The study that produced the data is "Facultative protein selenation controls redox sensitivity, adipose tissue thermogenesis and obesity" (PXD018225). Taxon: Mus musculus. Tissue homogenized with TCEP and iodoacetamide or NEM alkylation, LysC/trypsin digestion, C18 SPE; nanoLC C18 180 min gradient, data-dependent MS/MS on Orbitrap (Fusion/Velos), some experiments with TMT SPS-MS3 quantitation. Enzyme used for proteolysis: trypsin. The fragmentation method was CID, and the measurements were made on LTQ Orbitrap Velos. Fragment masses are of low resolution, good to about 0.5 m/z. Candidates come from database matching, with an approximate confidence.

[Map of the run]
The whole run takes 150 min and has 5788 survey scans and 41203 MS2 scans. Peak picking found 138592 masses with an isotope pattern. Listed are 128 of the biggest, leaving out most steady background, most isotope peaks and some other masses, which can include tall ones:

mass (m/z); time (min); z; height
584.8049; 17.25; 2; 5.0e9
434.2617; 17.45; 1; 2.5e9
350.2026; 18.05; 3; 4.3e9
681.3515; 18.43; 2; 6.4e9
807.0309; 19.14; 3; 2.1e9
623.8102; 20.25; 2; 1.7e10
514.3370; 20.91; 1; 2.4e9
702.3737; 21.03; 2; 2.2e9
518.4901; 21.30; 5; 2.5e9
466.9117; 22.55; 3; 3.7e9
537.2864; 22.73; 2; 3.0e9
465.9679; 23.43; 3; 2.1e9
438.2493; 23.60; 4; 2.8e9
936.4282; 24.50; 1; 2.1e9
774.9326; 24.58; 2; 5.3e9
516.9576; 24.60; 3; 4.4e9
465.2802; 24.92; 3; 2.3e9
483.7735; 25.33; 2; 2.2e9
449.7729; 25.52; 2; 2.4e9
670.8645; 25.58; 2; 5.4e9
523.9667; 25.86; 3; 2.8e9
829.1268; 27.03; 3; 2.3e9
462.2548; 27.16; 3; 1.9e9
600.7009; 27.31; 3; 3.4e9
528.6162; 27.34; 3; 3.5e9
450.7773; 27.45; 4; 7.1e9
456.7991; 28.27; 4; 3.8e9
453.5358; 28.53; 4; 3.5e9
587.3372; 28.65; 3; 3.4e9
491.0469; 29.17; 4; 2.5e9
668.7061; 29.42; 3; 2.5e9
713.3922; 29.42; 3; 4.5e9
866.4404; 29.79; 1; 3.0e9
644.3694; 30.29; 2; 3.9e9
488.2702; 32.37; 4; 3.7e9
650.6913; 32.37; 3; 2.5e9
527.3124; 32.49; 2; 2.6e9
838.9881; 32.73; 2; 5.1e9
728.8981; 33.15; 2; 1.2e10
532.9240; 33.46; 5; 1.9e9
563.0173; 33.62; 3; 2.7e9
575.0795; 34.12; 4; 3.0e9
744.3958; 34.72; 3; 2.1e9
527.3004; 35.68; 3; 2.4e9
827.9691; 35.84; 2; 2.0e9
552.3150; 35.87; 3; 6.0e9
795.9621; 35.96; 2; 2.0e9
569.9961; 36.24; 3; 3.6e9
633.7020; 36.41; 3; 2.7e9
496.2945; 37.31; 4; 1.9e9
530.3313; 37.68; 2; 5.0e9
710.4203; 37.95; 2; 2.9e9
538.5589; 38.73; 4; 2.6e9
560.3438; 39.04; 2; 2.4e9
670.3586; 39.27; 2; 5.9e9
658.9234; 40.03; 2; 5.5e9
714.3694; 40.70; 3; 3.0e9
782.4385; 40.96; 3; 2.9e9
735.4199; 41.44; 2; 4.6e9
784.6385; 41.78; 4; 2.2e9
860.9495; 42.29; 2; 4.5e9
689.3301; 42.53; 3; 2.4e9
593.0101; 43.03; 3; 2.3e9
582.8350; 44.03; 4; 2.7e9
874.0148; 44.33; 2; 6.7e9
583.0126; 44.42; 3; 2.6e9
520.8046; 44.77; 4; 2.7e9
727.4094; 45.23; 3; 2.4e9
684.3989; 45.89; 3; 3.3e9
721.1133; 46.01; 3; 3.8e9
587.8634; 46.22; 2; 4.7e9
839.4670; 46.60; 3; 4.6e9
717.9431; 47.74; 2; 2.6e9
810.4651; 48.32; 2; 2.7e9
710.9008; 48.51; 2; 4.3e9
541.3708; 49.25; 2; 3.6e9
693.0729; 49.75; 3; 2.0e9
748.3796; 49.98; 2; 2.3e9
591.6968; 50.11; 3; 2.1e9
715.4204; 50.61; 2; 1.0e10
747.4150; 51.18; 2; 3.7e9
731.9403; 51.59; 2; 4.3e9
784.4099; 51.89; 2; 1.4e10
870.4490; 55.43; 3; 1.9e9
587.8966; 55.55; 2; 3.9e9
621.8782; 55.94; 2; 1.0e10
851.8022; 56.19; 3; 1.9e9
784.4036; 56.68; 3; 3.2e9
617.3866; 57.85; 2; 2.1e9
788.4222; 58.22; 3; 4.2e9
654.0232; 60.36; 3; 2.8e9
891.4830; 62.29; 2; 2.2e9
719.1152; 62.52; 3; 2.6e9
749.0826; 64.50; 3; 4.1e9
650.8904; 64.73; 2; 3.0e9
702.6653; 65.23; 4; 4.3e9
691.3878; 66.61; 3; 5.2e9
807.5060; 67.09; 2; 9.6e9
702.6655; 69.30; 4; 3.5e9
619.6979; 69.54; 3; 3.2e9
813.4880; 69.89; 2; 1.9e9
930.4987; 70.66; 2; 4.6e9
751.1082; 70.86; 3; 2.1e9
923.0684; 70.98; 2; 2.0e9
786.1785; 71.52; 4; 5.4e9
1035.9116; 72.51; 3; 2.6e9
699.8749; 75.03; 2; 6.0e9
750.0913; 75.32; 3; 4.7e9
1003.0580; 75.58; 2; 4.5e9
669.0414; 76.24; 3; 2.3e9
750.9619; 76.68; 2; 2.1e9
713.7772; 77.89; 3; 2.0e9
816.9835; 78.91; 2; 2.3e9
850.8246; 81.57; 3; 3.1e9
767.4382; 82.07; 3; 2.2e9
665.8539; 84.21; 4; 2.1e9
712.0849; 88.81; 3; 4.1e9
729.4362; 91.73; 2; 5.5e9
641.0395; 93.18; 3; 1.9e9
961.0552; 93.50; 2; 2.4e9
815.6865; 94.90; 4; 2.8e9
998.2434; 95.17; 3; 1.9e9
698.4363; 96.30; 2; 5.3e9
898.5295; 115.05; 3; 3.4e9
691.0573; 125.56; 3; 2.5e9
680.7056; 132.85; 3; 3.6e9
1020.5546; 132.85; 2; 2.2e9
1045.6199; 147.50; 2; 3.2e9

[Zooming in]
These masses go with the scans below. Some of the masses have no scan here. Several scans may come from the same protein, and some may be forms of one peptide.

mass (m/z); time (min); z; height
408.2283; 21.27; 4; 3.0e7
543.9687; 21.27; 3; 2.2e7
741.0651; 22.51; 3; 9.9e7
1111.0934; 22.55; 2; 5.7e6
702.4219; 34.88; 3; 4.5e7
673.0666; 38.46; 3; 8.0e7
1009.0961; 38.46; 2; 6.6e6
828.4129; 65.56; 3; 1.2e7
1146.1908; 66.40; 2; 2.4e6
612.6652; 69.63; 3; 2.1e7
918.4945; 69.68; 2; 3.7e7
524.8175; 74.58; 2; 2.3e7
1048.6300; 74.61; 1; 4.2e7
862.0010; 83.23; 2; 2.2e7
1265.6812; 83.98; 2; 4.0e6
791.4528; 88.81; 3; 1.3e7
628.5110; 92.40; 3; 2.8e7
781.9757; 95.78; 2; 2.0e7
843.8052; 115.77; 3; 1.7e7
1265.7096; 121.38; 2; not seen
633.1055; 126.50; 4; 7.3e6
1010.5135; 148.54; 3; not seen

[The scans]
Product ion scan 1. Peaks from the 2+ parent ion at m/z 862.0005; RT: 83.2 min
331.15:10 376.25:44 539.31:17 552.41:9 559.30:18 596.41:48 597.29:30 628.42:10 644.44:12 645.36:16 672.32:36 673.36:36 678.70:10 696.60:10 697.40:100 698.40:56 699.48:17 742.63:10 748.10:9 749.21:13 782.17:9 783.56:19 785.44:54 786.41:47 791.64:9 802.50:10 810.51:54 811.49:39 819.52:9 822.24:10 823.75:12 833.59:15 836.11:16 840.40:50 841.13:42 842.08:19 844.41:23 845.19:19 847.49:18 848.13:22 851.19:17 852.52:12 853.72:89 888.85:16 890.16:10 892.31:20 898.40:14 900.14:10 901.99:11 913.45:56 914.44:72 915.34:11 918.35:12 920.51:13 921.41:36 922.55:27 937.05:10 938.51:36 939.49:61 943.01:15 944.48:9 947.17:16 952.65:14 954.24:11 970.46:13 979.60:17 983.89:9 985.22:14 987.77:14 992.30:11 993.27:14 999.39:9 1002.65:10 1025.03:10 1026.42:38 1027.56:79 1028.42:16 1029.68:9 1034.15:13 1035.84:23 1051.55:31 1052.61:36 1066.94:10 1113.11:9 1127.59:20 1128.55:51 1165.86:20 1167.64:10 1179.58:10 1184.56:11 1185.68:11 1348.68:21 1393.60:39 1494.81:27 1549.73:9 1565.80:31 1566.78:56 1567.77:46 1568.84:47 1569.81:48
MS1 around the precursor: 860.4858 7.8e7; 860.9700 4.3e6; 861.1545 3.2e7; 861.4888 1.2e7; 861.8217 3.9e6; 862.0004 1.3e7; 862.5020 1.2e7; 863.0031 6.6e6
Explained peaks: 697.40 y4, 698.40 y4 13C, 913.45 b5, 810.51 y5, 785.44 b4, 596.41 y3, 376.25 y1, 672.32 b3, 938.51 y6, 1051.55 y7, 1127.59 b7, 559.30 b2, 539.31 y2, 920.51 y6-H2O, 644.44 a3, 1184.56 b8, 1167.64 b8-NH3, 331.15 b1
What it could be:
1) [TMT6plex]-TC[Nethylmaleimide]LLQITGYK[TMT6plex] (99%)
Protein: ELMO domain-containing protein 2 (Elmod2, Q8BGF6)

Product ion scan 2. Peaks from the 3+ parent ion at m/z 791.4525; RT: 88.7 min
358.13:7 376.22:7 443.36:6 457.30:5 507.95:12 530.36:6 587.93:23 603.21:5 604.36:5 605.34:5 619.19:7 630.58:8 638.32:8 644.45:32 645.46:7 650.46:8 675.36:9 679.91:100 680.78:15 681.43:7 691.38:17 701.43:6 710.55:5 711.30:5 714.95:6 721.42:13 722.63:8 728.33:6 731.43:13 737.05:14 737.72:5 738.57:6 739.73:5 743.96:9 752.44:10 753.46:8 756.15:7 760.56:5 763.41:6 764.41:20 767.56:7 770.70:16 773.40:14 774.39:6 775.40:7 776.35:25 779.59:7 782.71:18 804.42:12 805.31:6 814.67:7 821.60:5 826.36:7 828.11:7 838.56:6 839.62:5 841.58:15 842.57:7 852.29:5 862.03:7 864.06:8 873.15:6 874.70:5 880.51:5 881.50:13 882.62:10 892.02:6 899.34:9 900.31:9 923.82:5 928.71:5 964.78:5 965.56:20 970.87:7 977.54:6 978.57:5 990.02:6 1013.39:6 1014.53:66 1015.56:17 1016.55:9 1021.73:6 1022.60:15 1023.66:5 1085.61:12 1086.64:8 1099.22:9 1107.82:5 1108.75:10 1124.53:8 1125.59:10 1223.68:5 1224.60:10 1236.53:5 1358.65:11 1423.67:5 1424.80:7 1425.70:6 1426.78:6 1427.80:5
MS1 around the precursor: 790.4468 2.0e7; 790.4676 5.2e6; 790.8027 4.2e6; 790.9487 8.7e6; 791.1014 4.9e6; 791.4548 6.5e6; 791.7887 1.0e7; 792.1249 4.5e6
Explained peaks: 679.91 b11++, 1014.53 y6, 644.45 b10++, 587.93 b9++, 691.38 y3, 1015.56 y6 13C, 1022.60 y16++, 841.58 b14++, 721.42 b5 or y10++, 804.42 y4, 507.95 y6++, 1085.61 y7, 1358.65 b11, 1086.64 y7 13C, 650.46 b4, 376.22 y1, 862.03 y13++, 805.31 y4 13C, 530.36 b8++
What it could be:
1) [TMT6plex]-VSPHAPLQDLAPIIC[Nethylmaleimide]SK[TMT6plex] (99%)
Protein: Cordon-bleu protein-like 1 (Cobll1, Q3UMF0)

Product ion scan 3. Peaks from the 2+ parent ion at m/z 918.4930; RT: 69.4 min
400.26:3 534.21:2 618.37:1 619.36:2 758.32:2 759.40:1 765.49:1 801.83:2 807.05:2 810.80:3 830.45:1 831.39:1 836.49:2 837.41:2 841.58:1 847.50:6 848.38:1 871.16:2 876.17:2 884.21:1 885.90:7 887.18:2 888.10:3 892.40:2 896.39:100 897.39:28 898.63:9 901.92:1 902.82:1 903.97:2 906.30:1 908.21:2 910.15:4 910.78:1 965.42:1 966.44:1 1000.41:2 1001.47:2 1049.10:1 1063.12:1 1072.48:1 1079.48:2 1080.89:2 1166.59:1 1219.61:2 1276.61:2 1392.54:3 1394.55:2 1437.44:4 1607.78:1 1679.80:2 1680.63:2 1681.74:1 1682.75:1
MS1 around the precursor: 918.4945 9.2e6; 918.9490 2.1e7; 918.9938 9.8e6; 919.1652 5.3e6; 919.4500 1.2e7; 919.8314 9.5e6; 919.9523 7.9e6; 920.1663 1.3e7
Explained peaks: no ion series assigned
What it could be:
1) [TMT6plex]-SNC[Nethylmaleimide]VLEAFGNAK[TMT6plex] (90%)
Protein: Unconventional myosin-Id (Myo1d, Q5SYD0)

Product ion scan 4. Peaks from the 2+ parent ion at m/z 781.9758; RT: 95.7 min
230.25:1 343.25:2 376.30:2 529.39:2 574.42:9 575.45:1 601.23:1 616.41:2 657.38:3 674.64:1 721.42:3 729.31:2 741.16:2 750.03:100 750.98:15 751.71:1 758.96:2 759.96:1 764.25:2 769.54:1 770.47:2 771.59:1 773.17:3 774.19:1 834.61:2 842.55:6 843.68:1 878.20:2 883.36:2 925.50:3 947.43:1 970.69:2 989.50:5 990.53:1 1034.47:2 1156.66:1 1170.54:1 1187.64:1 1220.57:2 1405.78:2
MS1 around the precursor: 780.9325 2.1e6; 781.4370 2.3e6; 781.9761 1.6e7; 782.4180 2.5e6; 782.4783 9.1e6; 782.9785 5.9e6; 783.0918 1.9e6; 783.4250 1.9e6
Explained peaks: 574.42 y3, 842.55 b5, 989.50 b6, 773.17 parent-H2O++, 721.42 y4, 729.31 b4, 529.39 b2, 834.61 y5, 376.30 y1, 843.68 b5 13C, 575.45 y3 13C, 990.53 b6 13C, 1187.64 b8
What it could be:
1) [TMT6plex]-LWSLLM[Oxidation]PTK[TMT6plex] (99%)
Protein: ELMO domain-containing protein 2 (Elmod2, Q8BGF6)

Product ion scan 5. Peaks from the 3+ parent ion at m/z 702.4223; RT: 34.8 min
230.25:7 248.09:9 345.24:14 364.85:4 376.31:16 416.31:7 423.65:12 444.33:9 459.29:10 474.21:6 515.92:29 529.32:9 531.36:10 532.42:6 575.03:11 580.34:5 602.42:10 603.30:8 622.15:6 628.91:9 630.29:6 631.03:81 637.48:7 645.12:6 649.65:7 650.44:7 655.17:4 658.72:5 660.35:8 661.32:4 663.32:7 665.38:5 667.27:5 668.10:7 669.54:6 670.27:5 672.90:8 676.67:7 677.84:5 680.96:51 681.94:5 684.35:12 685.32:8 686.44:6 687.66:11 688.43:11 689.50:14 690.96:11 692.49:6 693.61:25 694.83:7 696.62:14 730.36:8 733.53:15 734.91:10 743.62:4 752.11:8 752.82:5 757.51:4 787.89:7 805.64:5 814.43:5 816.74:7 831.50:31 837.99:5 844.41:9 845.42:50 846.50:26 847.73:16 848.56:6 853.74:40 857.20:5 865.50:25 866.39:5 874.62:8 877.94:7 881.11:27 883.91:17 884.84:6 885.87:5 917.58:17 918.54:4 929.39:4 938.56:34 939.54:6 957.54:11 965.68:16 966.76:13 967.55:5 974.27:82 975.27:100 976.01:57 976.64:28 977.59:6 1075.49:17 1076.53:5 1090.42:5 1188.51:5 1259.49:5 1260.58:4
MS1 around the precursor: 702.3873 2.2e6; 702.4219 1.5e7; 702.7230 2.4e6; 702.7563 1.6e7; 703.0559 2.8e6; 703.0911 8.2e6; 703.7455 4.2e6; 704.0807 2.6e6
Explained peaks: 631.03 y7++, 845.42 b6, 831.50 y11++, 515.92 y5++, 881.11 y12++, 846.50 b6 13C, 865.50 b12++, 917.58 y4, 1075.49 b8, 376.31 y1, 733.53 y2, 345.24 b1, 696.62 parent-H2O+++, 423.65 b6++ or y3++, 459.29 y4++ or y8+++, 602.42 b4, 531.36 b3, 529.32 b8-H2O++, 444.33 b2, 730.36 b5, 416.31 a2, 630.29 b10++, 580.34 y6++, 1188.51 b9, 1076.53 b8 13C, 918.54 y4 13C
What it could be:
1) [TMT6plex]-DVSAQDTELALK[TMT6plex]K[TMT6plex] (99%)
Protein: L-threonine aldolase (Tha1, Q6XPS7)

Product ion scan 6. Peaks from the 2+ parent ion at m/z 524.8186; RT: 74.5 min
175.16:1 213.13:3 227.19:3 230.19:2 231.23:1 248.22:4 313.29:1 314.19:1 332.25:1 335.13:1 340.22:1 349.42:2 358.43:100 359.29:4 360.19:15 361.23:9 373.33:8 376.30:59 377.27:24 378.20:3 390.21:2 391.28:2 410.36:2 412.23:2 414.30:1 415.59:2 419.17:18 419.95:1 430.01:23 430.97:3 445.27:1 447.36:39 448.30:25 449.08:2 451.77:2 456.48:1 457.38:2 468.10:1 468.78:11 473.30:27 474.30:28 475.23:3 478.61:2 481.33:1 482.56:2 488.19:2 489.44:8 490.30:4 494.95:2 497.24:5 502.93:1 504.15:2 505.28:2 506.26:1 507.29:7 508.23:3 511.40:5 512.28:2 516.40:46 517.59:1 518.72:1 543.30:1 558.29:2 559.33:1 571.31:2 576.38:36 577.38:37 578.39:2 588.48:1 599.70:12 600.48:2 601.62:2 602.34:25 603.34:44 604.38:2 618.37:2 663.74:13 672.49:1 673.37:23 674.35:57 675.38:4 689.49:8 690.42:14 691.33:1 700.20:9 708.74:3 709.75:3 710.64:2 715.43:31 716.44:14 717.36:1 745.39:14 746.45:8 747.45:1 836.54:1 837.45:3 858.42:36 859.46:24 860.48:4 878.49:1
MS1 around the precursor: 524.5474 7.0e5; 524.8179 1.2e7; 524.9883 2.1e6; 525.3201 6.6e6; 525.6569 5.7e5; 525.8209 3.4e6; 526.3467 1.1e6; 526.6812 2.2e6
Explained peaks: 376.30 y1, 447.36 y2, 576.38 y3, 473.30 b4, 602.34 b5, 673.37 b6, 360.19 b3, 468.78 y6++, 689.49 y4, 213.13 b2
What it could be:
1) [Acetyl]-AVFLEAK[TMT6plex] (98%)
Protein: Transmembrane gamma-carboxyglutamic acid protein 3 (Prrg3, Q6PAQ9)

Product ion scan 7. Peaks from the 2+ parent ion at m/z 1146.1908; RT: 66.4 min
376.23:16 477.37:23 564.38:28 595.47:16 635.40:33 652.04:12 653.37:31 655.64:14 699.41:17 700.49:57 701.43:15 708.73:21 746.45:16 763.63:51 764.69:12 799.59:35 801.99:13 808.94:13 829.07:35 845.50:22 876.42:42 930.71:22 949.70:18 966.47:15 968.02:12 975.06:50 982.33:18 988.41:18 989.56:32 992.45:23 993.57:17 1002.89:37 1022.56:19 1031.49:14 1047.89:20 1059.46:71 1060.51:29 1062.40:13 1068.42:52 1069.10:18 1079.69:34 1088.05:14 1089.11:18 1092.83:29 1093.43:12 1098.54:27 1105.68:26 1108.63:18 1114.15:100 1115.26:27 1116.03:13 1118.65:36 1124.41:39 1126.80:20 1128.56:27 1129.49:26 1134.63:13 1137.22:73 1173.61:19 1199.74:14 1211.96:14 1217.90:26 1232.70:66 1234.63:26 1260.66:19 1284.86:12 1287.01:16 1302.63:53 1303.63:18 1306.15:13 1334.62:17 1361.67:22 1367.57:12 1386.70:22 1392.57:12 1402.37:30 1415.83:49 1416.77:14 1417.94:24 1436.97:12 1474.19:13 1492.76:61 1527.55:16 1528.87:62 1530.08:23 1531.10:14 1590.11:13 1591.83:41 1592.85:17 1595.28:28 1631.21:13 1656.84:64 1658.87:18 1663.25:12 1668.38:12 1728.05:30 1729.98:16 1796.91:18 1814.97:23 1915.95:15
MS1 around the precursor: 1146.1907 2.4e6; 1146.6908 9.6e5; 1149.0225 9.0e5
Explained peaks: 1137.22 parent-H2O++, 1232.70 y9, 1656.84 b10, 1528.87 b9, 1492.76 y11, 700.49 b2, 1302.63 b7, 975.06 y13++, 1415.83 b8, 876.42 y6, 1591.83 y12, 1118.65 y8, 829.07 b10++, 799.59 b3, 635.40 y4, 989.56 y7, 1728.05 b11, 564.38 y3, 477.37 y2, 1814.97 b12, 1361.67 y10, 930.71 b4, 1173.61 b6, 1303.63 b7 13C, 1592.85 y12 13C, 746.45 y5-NH3, 376.23 y1, 1915.95 b13, 701.43 b2 13C, 1416.77 b8 13C, 652.04 b7++
What it could be:
1) [TMT6plex]-LK[TMT6plex]VMENELIQASTK[TMT6plex] (99%)
Protein: T-cell activation inhibitor, mitochondrial (TCAIM, Q66JZ4)

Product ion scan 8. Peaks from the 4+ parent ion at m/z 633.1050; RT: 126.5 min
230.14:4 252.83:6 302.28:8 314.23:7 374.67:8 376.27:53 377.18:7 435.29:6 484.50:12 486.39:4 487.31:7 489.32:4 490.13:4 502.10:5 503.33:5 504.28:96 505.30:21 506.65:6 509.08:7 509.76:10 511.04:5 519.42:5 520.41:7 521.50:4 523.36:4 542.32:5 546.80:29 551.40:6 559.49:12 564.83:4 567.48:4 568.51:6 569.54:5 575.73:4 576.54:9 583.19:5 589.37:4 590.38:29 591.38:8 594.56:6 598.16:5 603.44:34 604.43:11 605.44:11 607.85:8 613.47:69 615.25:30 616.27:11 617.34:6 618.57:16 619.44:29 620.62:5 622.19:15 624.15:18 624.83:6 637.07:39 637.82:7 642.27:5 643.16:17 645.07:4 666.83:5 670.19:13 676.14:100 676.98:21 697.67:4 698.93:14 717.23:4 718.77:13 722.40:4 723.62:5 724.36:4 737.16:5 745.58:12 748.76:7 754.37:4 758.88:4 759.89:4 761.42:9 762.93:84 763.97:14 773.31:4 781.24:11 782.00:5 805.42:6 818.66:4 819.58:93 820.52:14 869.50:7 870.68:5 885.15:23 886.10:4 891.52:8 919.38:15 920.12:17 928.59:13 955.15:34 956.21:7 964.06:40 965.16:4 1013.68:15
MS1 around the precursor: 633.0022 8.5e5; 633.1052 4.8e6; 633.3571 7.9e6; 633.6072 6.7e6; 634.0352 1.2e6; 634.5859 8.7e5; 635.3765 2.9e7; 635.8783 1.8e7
Explained peaks: 504.28 y2, 819.58 b12++, 762.93 b11++, 376.27 y1, 964.06 b15++, 603.44 y3, 955.15 b15-H2O++, 885.15 b13++, 505.30 y2 13C, 624.15 y9++, 1013.68 b16++, 698.93 b10++, 928.59 b14++, 604.43 y3 13C, 761.42 y5, 377.18 y1 13C
What it could be:
1) [TMT6plex]-NGQVELHEFLQLMSAVQK[TMT6plex] (99%)
Protein: Glycerol-3-phosphate dehydrogenase, mitochondrial (Gpd2, Q64521)

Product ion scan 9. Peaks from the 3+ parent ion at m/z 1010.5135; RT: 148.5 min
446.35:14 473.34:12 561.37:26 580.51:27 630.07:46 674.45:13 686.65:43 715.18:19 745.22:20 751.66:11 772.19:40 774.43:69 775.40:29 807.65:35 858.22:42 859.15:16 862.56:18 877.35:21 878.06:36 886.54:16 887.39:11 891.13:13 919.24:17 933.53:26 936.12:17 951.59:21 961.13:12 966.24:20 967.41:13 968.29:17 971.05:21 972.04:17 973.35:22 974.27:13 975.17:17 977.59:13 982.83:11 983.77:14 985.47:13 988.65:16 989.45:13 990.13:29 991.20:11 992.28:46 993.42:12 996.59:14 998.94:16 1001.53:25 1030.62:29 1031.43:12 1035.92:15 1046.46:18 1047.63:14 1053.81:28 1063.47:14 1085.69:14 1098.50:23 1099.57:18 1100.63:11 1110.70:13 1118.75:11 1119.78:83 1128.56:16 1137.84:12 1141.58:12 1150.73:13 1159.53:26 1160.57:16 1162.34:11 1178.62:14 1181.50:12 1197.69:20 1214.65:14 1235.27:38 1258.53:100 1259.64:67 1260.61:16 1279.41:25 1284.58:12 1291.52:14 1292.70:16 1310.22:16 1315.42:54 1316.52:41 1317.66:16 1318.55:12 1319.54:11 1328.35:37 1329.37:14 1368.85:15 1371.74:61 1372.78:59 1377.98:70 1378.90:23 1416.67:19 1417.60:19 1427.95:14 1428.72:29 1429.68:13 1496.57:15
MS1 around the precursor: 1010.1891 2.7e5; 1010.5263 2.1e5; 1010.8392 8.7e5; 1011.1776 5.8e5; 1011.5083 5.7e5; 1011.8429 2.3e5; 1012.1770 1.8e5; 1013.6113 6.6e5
Explained peaks: 1258.53 y10, 1377.98 b24++, 1259.64 y10 13C, 1371.74 b10, 1372.78 b10 13C, 1315.42 y11, 992.28 y19++, 630.07 y10++ or b9++, 858.22 b15++, 1316.52 y11 13C, 772.19 b13++, 1235.27 b21++, 1328.35 b23++, 807.65 b14++, 1030.62 y9, 1428.72 b11, 561.37 y5, 1159.53 b8, 933.53 b6, 973.35 y8, 745.22 y7, 1416.67 y12, 1417.60 y12 13C, 1046.46 b7, 936.12 y18++, 886.54 y17++ or b16++, 1292.70 b22++, 1160.57 b8 13C, 446.35 y4, 1178.62 b20++, 1047.63 b7 13C, 674.45 y6, 974.27 y8 13C, 1429.68 b11 13C, 1031.43 y9 13C, 1141.58 b8-H2O
What it could be:
1) [TMT6plex]-NTPEFDILVIGGGATGC[Nethylmaleimide]GC[Nethylmaleimide]ALDAVTR (90%)
Protein: Glycerol-3-phosphate dehydrogenase, mitochondrial (Gpd2, Q64521)

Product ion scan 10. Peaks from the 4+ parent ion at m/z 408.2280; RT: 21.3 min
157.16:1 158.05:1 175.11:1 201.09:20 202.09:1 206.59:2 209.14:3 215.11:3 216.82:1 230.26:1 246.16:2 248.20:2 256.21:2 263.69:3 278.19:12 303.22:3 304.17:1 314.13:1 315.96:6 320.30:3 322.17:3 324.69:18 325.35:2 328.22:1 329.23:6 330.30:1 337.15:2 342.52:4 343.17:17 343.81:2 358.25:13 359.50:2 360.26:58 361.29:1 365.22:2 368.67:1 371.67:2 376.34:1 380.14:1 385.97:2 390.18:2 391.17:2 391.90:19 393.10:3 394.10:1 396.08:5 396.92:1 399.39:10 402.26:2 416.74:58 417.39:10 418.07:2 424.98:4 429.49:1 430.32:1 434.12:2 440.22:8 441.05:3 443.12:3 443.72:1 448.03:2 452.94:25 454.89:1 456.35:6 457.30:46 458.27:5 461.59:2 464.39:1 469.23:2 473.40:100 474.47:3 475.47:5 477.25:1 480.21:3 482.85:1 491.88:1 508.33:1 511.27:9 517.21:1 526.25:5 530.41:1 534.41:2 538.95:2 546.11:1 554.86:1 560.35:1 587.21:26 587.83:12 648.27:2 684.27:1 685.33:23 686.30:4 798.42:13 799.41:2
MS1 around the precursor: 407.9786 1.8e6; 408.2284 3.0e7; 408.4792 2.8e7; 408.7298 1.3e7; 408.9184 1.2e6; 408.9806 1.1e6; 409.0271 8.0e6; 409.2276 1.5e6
Explained peaks: 473.40 y9++, 416.74 y8++, 360.26 y7++, 457.30 b2, 685.33 b3, 391.90 y10+++, 324.69 y6++, 343.17 b3++, 798.42 b4, 358.25 b1, 278.19 y8+++, 511.27 y5, 458.27 b2 13C, 686.30 b3 13C, 303.22 y3, 799.41 b4 13C
What it could be:
1) [TMT6plex]-QVC[Nethylmaleimide]LLAHAHGAR (99%)
Protein: L-threonine aldolase (Tha1, Q6XPS7)

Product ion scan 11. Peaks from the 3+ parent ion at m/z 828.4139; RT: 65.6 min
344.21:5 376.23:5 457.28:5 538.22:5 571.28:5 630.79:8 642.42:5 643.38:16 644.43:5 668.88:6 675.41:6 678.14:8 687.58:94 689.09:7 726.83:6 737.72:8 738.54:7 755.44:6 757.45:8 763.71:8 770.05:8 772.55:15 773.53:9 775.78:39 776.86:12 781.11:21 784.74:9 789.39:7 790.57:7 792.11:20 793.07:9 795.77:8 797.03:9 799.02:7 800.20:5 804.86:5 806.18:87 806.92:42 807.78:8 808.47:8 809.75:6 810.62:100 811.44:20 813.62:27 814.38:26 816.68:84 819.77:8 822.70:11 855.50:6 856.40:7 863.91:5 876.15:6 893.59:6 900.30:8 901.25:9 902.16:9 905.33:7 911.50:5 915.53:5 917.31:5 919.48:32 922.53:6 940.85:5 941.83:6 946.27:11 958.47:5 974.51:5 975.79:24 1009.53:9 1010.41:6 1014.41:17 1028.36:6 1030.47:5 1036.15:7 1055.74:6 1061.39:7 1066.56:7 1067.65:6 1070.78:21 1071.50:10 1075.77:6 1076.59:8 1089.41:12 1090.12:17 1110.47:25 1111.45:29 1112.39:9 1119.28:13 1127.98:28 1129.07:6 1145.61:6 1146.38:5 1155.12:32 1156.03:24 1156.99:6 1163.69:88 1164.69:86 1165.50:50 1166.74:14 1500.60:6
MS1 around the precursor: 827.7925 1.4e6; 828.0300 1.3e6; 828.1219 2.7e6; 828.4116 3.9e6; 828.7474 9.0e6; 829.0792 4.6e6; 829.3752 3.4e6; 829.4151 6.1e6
Explained peaks: 687.58 b7++, 1155.12 b14++, 1110.47 y8, 975.79 b12++, 1070.78 y14++, 792.11 y10++, 1014.41 y13++, 772.55 b4 or b9-H2O++, 1089.41 b13++, 822.70 parent-H2O+++, 901.25 b5, 1009.53 y7, 900.30 y12++, 737.72 b8++, 856.40 y11++, 1010.41 y7 13C, 922.53 y6, 755.44 b4-NH3, 344.21 b1, 457.28 b2
What it could be:
1) [TMT6plex]-NIC[Nethylmaleimide]SEK[TMT6plex]DTSFQIC[Nethylmaleimide]MR (99%)
Protein: ELMO domain-containing protein 2 (Elmod2, Q8BGF6)

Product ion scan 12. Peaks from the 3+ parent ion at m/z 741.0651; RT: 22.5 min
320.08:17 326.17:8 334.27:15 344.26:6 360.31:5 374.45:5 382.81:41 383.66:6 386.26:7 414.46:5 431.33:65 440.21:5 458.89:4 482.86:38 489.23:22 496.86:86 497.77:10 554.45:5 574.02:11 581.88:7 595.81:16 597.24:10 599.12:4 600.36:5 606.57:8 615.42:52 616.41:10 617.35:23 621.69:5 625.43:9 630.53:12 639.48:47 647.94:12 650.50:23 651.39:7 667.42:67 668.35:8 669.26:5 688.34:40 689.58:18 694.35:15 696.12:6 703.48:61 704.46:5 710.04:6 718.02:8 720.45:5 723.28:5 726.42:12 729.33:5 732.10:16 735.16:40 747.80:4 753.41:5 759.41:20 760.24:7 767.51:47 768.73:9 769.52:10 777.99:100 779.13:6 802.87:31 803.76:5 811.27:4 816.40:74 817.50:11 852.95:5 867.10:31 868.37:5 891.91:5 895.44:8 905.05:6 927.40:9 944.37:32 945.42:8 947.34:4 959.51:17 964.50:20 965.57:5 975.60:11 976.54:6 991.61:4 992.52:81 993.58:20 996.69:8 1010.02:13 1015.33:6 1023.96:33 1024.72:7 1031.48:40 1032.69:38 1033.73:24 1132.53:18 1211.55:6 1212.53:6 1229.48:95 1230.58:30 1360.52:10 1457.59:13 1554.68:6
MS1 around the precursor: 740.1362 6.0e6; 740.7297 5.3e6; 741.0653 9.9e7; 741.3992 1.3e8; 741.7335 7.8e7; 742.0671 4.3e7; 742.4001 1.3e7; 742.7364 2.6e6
Explained peaks: 777.99 y15++, 1229.48 y12, 496.86 b7++, 992.52 b7, 816.40 y8, 667.42 b4, 431.33 b6++, 703.48 b11++, 615.42 y12++, 639.48 b10++, 767.51 b13++, 382.81 b5++, 735.16 parent-H2O+++, 1031.48 y10, 688.34 y6, 1023.96 b18++, 944.37 y9, 802.87 b14++, 867.10 b15++, 1230.58 y12 13C, 617.35 y5, 650.50 b4-NH3, 489.23 y4, 993.58 b7 13C, 759.41 y7, 1132.53 y11, 959.51 b17++, 732.10 b12++, 595.81 b9++, 334.27 b4++, 694.35 b11-H2O++, 1457.59 y14, 630.53 b10-H2O++, 817.50 y8 13C, 975.60 b7-NH3, 1360.52 y13, 927.40 y9-NH3, 895.44 b16++, 668.35 b4 13C, 945.42 y9 13C, 651.39 b4-NH3 13C, 386.26 b1, 760.24 y7 13C, 1211.55 y12-H2O, 976.54 b7-NH3 13C, 1554.68 y15, 720.45 y14-H2O++, 440.21 b2-NH3, 729.33 y14++, 554.45 b3
What it could be:
1) [TMT6plex]-RAPLPPMPTSQGAAQGQER (99%)
Protein: Cordon-bleu protein-like 1 (Cobll1, Q3UMF0)

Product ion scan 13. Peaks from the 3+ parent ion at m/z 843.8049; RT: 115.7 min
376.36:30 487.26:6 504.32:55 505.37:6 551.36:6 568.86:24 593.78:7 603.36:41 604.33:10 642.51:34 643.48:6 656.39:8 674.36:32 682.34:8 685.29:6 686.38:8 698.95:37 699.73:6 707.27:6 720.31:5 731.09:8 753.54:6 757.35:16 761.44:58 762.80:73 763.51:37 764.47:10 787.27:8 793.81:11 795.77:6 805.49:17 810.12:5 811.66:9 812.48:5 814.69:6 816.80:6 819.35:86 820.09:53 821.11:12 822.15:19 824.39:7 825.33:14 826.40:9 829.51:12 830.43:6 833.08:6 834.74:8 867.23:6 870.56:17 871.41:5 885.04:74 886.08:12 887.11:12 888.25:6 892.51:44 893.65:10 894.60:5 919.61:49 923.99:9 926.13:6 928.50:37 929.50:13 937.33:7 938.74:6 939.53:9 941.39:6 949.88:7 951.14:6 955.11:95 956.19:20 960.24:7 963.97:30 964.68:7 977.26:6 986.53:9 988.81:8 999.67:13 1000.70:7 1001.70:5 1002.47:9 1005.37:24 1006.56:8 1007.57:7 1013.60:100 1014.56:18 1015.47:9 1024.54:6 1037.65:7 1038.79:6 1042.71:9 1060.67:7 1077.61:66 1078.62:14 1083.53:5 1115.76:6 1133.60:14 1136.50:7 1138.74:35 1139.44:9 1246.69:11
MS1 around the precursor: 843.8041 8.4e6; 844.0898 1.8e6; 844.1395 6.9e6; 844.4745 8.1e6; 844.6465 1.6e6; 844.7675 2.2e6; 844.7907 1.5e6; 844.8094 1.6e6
Same neutral mass as scan 8, in a different charge state, but 11 min earlier. The peaks in common include that scan's b13++, b14++, b15++, b16++, y1, y2, y3 and y5.
Explained peaks: 1013.60 b16++, 955.11 b15-H2O++, 819.35 b12++, 885.04 b13++, 762.80 b11++, 1077.61 b17++, 761.44 y5, 504.32 y2, 919.61 b14-H2O++, 892.51 y6, 603.36 y3, 698.95 b10++, 928.50 b14++, 642.51 b9++, 674.36 y4, 376.36 y1, 963.97 b15++, 568.86 b8++, 870.56 b6, 757.35 b5, 1133.60 y8, 1246.69 y9, 604.33 y3 13C, 893.65 y6 13C, 656.39 y4-H2O, 1136.50 b8, 505.37 y2 13C, 487.26 y2-NH3, 871.41 b6 13C
What it could be:
1) [TMT6plex]-NGQVELHEFLQLMSAVQK[TMT6plex] (99%)
Protein: Glycerol-3-phosphate dehydrogenase, mitochondrial (Gpd2, Q64521)

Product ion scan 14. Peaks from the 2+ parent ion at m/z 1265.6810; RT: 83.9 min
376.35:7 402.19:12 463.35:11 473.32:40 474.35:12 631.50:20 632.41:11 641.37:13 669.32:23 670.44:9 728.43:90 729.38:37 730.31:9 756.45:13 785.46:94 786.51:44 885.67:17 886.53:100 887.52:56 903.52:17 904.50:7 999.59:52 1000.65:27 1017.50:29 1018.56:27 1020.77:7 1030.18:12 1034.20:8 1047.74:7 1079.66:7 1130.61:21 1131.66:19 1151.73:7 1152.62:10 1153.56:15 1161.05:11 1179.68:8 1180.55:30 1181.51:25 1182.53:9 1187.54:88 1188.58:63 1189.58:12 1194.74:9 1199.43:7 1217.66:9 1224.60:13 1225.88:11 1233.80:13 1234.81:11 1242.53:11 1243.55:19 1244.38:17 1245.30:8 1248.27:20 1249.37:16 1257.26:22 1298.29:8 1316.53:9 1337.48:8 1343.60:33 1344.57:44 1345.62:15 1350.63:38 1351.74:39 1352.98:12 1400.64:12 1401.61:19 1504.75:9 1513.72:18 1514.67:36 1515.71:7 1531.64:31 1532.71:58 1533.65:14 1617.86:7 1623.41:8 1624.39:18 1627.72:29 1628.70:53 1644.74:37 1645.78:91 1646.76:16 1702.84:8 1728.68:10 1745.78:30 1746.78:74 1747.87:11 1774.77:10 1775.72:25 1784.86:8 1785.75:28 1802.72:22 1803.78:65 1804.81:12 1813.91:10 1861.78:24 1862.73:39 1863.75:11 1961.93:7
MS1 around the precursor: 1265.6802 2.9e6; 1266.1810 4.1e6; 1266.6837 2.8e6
Explained peaks: 886.53 y7, 785.46 y6, 728.43 y5, 1187.54 y10, 1188.58 y10 13C, 887.52 y7 13C, 999.59 y8, 786.51 y6 13C, 473.32 b3, 1351.74 y11 13C, 1350.63 y11, 729.38 y5 13C, 1644.74 b13, 1514.67 b12-NH3, 1343.60 b10, 1531.64 b12, 1180.55 b9, 1745.78 b14, 1017.50 b8, 1627.72 y13, 1785.75 b15-NH3, 1000.65 y8 13C, 1181.51 b9 13C, 1861.78 y15, 669.32 b5, 1802.72 b15, 1130.61 y9, 1131.66 y9 13C, 1513.72 y12, 903.52 b7, 641.37 a5, 756.45 b6, 1400.64 b11, 402.19 b2, 474.35 b3 13C, 463.35 y2, 1152.62 a9, 1774.77 y14, 670.44 b5 13C, 1784.86 b15-H2O, 904.50 b7 13C, 1515.71 b12-NH3 13C, 376.35 y1
What it could be:
1) [TMT6plex]-ATAPVSFNYYGMITGPPASK[TMT6plex] (99%)
Protein: BRO1 domain-containing protein BROX (Brox, Q8K2Q7)

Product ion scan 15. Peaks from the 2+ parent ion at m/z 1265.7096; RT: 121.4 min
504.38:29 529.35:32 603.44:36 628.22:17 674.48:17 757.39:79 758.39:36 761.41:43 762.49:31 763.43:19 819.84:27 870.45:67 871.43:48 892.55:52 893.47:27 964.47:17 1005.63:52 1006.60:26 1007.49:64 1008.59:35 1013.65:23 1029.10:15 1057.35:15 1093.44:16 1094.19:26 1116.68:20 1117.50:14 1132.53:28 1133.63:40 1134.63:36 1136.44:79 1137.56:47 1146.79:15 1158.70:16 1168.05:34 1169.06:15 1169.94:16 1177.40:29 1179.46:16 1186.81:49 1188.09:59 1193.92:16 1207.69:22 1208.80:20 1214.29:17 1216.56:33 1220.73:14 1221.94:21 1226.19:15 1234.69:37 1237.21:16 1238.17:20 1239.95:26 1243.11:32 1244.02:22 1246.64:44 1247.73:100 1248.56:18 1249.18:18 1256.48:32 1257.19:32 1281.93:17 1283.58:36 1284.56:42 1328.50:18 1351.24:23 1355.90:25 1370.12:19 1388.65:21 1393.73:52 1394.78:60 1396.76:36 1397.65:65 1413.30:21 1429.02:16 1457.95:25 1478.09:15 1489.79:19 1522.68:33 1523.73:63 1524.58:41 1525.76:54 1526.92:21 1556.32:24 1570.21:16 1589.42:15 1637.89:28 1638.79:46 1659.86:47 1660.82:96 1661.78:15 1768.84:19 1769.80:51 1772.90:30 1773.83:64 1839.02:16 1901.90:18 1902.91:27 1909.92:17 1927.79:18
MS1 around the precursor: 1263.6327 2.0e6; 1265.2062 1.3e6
Explained peaks: 1136.44 b8, 757.39 b5, 870.45 b6, 1007.49 b7, 1005.63 y7, 1393.73 y10, 892.55 y6, 871.43 b6 13C, 1137.56 b8 13C, 1659.86 y12, 1246.64 y9, 761.41 y5, 1133.63 y8, 603.44 y3, 758.39 b5 13C, 1283.58 b9, 1396.76 b10, 1008.59 b7 13C, 1522.68 y11, 529.35 b3, 1256.48 parent-H2O++, 1772.90 y13, 504.38 y2, 1637.89 b12, 893.47 y6 13C, 1006.60 y7 13C, 1013.65 b16++, 1116.68 y8-NH3, 1768.84 b13, 1901.90 y14, 674.48 y4, 628.22 b4, 1909.92 b15-NH3, 1117.50 y8-NH3 13C
What it could be:
1) [TMT6plex]-NGQVELHEFLQLMSAVQK[TMT6plex] selected as M+1 (95%)
Protein: Glycerol-3-phosphate dehydrogenase, mitochondrial (Gpd2, Q64521)

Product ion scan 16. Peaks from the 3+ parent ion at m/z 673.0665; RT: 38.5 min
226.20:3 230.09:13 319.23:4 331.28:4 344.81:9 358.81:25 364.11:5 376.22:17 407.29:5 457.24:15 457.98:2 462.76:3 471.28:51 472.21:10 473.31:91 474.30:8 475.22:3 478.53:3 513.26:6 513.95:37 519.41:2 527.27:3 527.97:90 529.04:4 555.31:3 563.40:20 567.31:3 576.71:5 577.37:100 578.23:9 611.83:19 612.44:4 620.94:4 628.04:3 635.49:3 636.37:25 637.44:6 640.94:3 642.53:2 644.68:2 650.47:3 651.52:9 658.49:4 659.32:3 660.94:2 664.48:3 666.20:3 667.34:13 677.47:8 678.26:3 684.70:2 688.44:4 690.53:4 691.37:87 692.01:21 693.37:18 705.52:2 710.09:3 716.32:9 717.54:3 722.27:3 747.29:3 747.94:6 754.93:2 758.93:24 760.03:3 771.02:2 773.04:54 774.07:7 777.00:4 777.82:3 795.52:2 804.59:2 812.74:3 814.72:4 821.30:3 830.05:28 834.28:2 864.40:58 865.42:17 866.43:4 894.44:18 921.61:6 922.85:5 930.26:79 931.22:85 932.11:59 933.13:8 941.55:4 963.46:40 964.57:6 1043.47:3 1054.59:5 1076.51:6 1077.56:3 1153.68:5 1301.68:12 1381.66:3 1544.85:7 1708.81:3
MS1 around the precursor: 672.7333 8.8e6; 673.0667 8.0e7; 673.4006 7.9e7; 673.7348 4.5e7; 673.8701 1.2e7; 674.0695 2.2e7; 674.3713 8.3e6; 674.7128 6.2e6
Explained peaks: 577.37 b6++, 473.31 y2, 527.97 b5++, 691.37 b7++, 864.40 y4, 773.04 b8++, 471.28 b4++, 963.46 y5, 830.05 y9++, 636.37 y3, 358.81 b2++, 376.22 y1, 865.42 y4 13C, 667.34 parent-H2O+++, 1301.68 y8, 651.52 y8++, 716.32 b2, 474.30 y2 13C, 1544.85 b8, 1076.51 y6, 964.57 y5 13C, 637.44 y3 13C, 1054.59 b5, 407.29 b3++, 1153.68 b6, 941.55 b4, 688.44 a2, 1077.56 y6 13C, 1381.66 b7, 795.52 b3-H2O
What it could be:
1) [TMT6plex]-EK[TMT6plex]PQIVC[Nethylmaleimide]YPK[TMT6plex] (99%)
Protein: Acyl-coenzyme A thioesterase 5 (Acot5, Q6Q2Z6)

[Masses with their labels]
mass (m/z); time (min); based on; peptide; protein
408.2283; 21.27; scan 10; [TMT6plex]-QVC[Nethylmaleimide]LLAHAHGAR; Tha1
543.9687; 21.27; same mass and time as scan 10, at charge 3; [TMT6plex]-QVC[Nethylmaleimide]LLAHAHGAR; Tha1
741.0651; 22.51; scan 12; [TMT6plex]-RAPLPPMPTSQGAAQGQER; Cobll1
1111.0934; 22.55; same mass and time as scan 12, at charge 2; [TMT6plex]-RAPLPPMPTSQGAAQGQER; Cobll1
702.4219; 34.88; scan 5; [TMT6plex]-DVSAQDTELALK[TMT6plex]K[TMT6plex]; Tha1
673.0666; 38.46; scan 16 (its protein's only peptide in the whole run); [TMT6plex]-EK[TMT6plex]PQIVC[Nethylmaleimide]YPK[TMT6plex]; Acot5 (rests on one peptide)
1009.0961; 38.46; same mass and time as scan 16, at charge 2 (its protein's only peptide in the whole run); [TMT6plex]-EK[TMT6plex]PQIVC[Nethylmaleimide]YPK[TMT6plex]; Acot5 (rests on one peptide)
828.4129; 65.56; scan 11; [TMT6plex]-NIC[Nethylmaleimide]SEK[TMT6plex]DTSFQIC[Nethylmaleimide]MR; Elmod2
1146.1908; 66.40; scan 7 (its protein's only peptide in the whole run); [TMT6plex]-LK[TMT6plex]VMENELIQASTK[TMT6plex]; TCAIM (rests on one peptide)
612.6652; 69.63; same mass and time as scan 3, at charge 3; [TMT6plex]-SNC[Nethylmaleimide]VLEAFGNAK[TMT6plex]; Myo1d
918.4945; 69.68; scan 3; [TMT6plex]-SNC[Nethylmaleimide]VLEAFGNAK[TMT6plex]; Myo1d
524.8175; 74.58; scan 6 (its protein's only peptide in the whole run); [Acetyl]-AVFLEAK[TMT6plex]; Prrg3 (rests on one peptide)
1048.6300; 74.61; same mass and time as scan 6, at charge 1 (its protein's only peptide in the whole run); [Acetyl]-AVFLEAK[TMT6plex]; Prrg3 (rests on one peptide)
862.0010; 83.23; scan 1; [TMT6plex]-TC[Nethylmaleimide]LLQITGYK[TMT6plex]; Elmod2
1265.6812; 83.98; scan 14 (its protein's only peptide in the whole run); [TMT6plex]-ATAPVSFNYYGMITGPPASK[TMT6plex]; Brox (rests on one peptide)
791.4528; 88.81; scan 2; [TMT6plex]-VSPHAPLQDLAPIIC[Nethylmaleimide]SK[TMT6plex]; Cobll1
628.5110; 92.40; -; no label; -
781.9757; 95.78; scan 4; [TMT6plex]-LWSLLM[Oxidation]PTK[TMT6plex]; Elmod2
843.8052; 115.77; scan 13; [TMT6plex]-NGQVELHEFLQLMSAVQK[TMT6plex]; Gpd2
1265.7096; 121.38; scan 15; [TMT6plex]-NGQVELHEFLQLMSAVQK[TMT6plex] selected as M+1; Gpd2
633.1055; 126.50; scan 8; [TMT6plex]-NGQVELHEFLQLMSAVQK[TMT6plex]; Gpd2
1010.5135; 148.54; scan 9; [TMT6plex]-NTPEFDILVIGGGATGC[Nethylmaleimide]GC[Nethylmaleimide]ALDAVTR; Gpd2

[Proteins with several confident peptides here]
- Scans 1, 4 and 11: 3 peptides of ELMO domain-containing protein 2 (Elmod2, Q8BGF6). These scans cover residues 82-106 and 134-142 of its 293 residues.
- Scans 2 and 12: 2 peptides of Cordon-bleu protein-like 1 (Cobll1, Q3UMF0). These scans cover residues 207-223 and 338-356 of its 1273 residues.
- Scans 5 and 10: 2 peptides of L-threonine aldolase (Tha1, Q6XPS7). These scans cover residues 196-207 and 378-390 of its 400 residues.
- Scans 8, 9, 13 and 15: 2 peptides of Glycerol-3-phosphate dehydrogenase, mitochondrial (Gpd2, Q64521). These scans cover residues 66-91 and 676-693 of its 727 residues.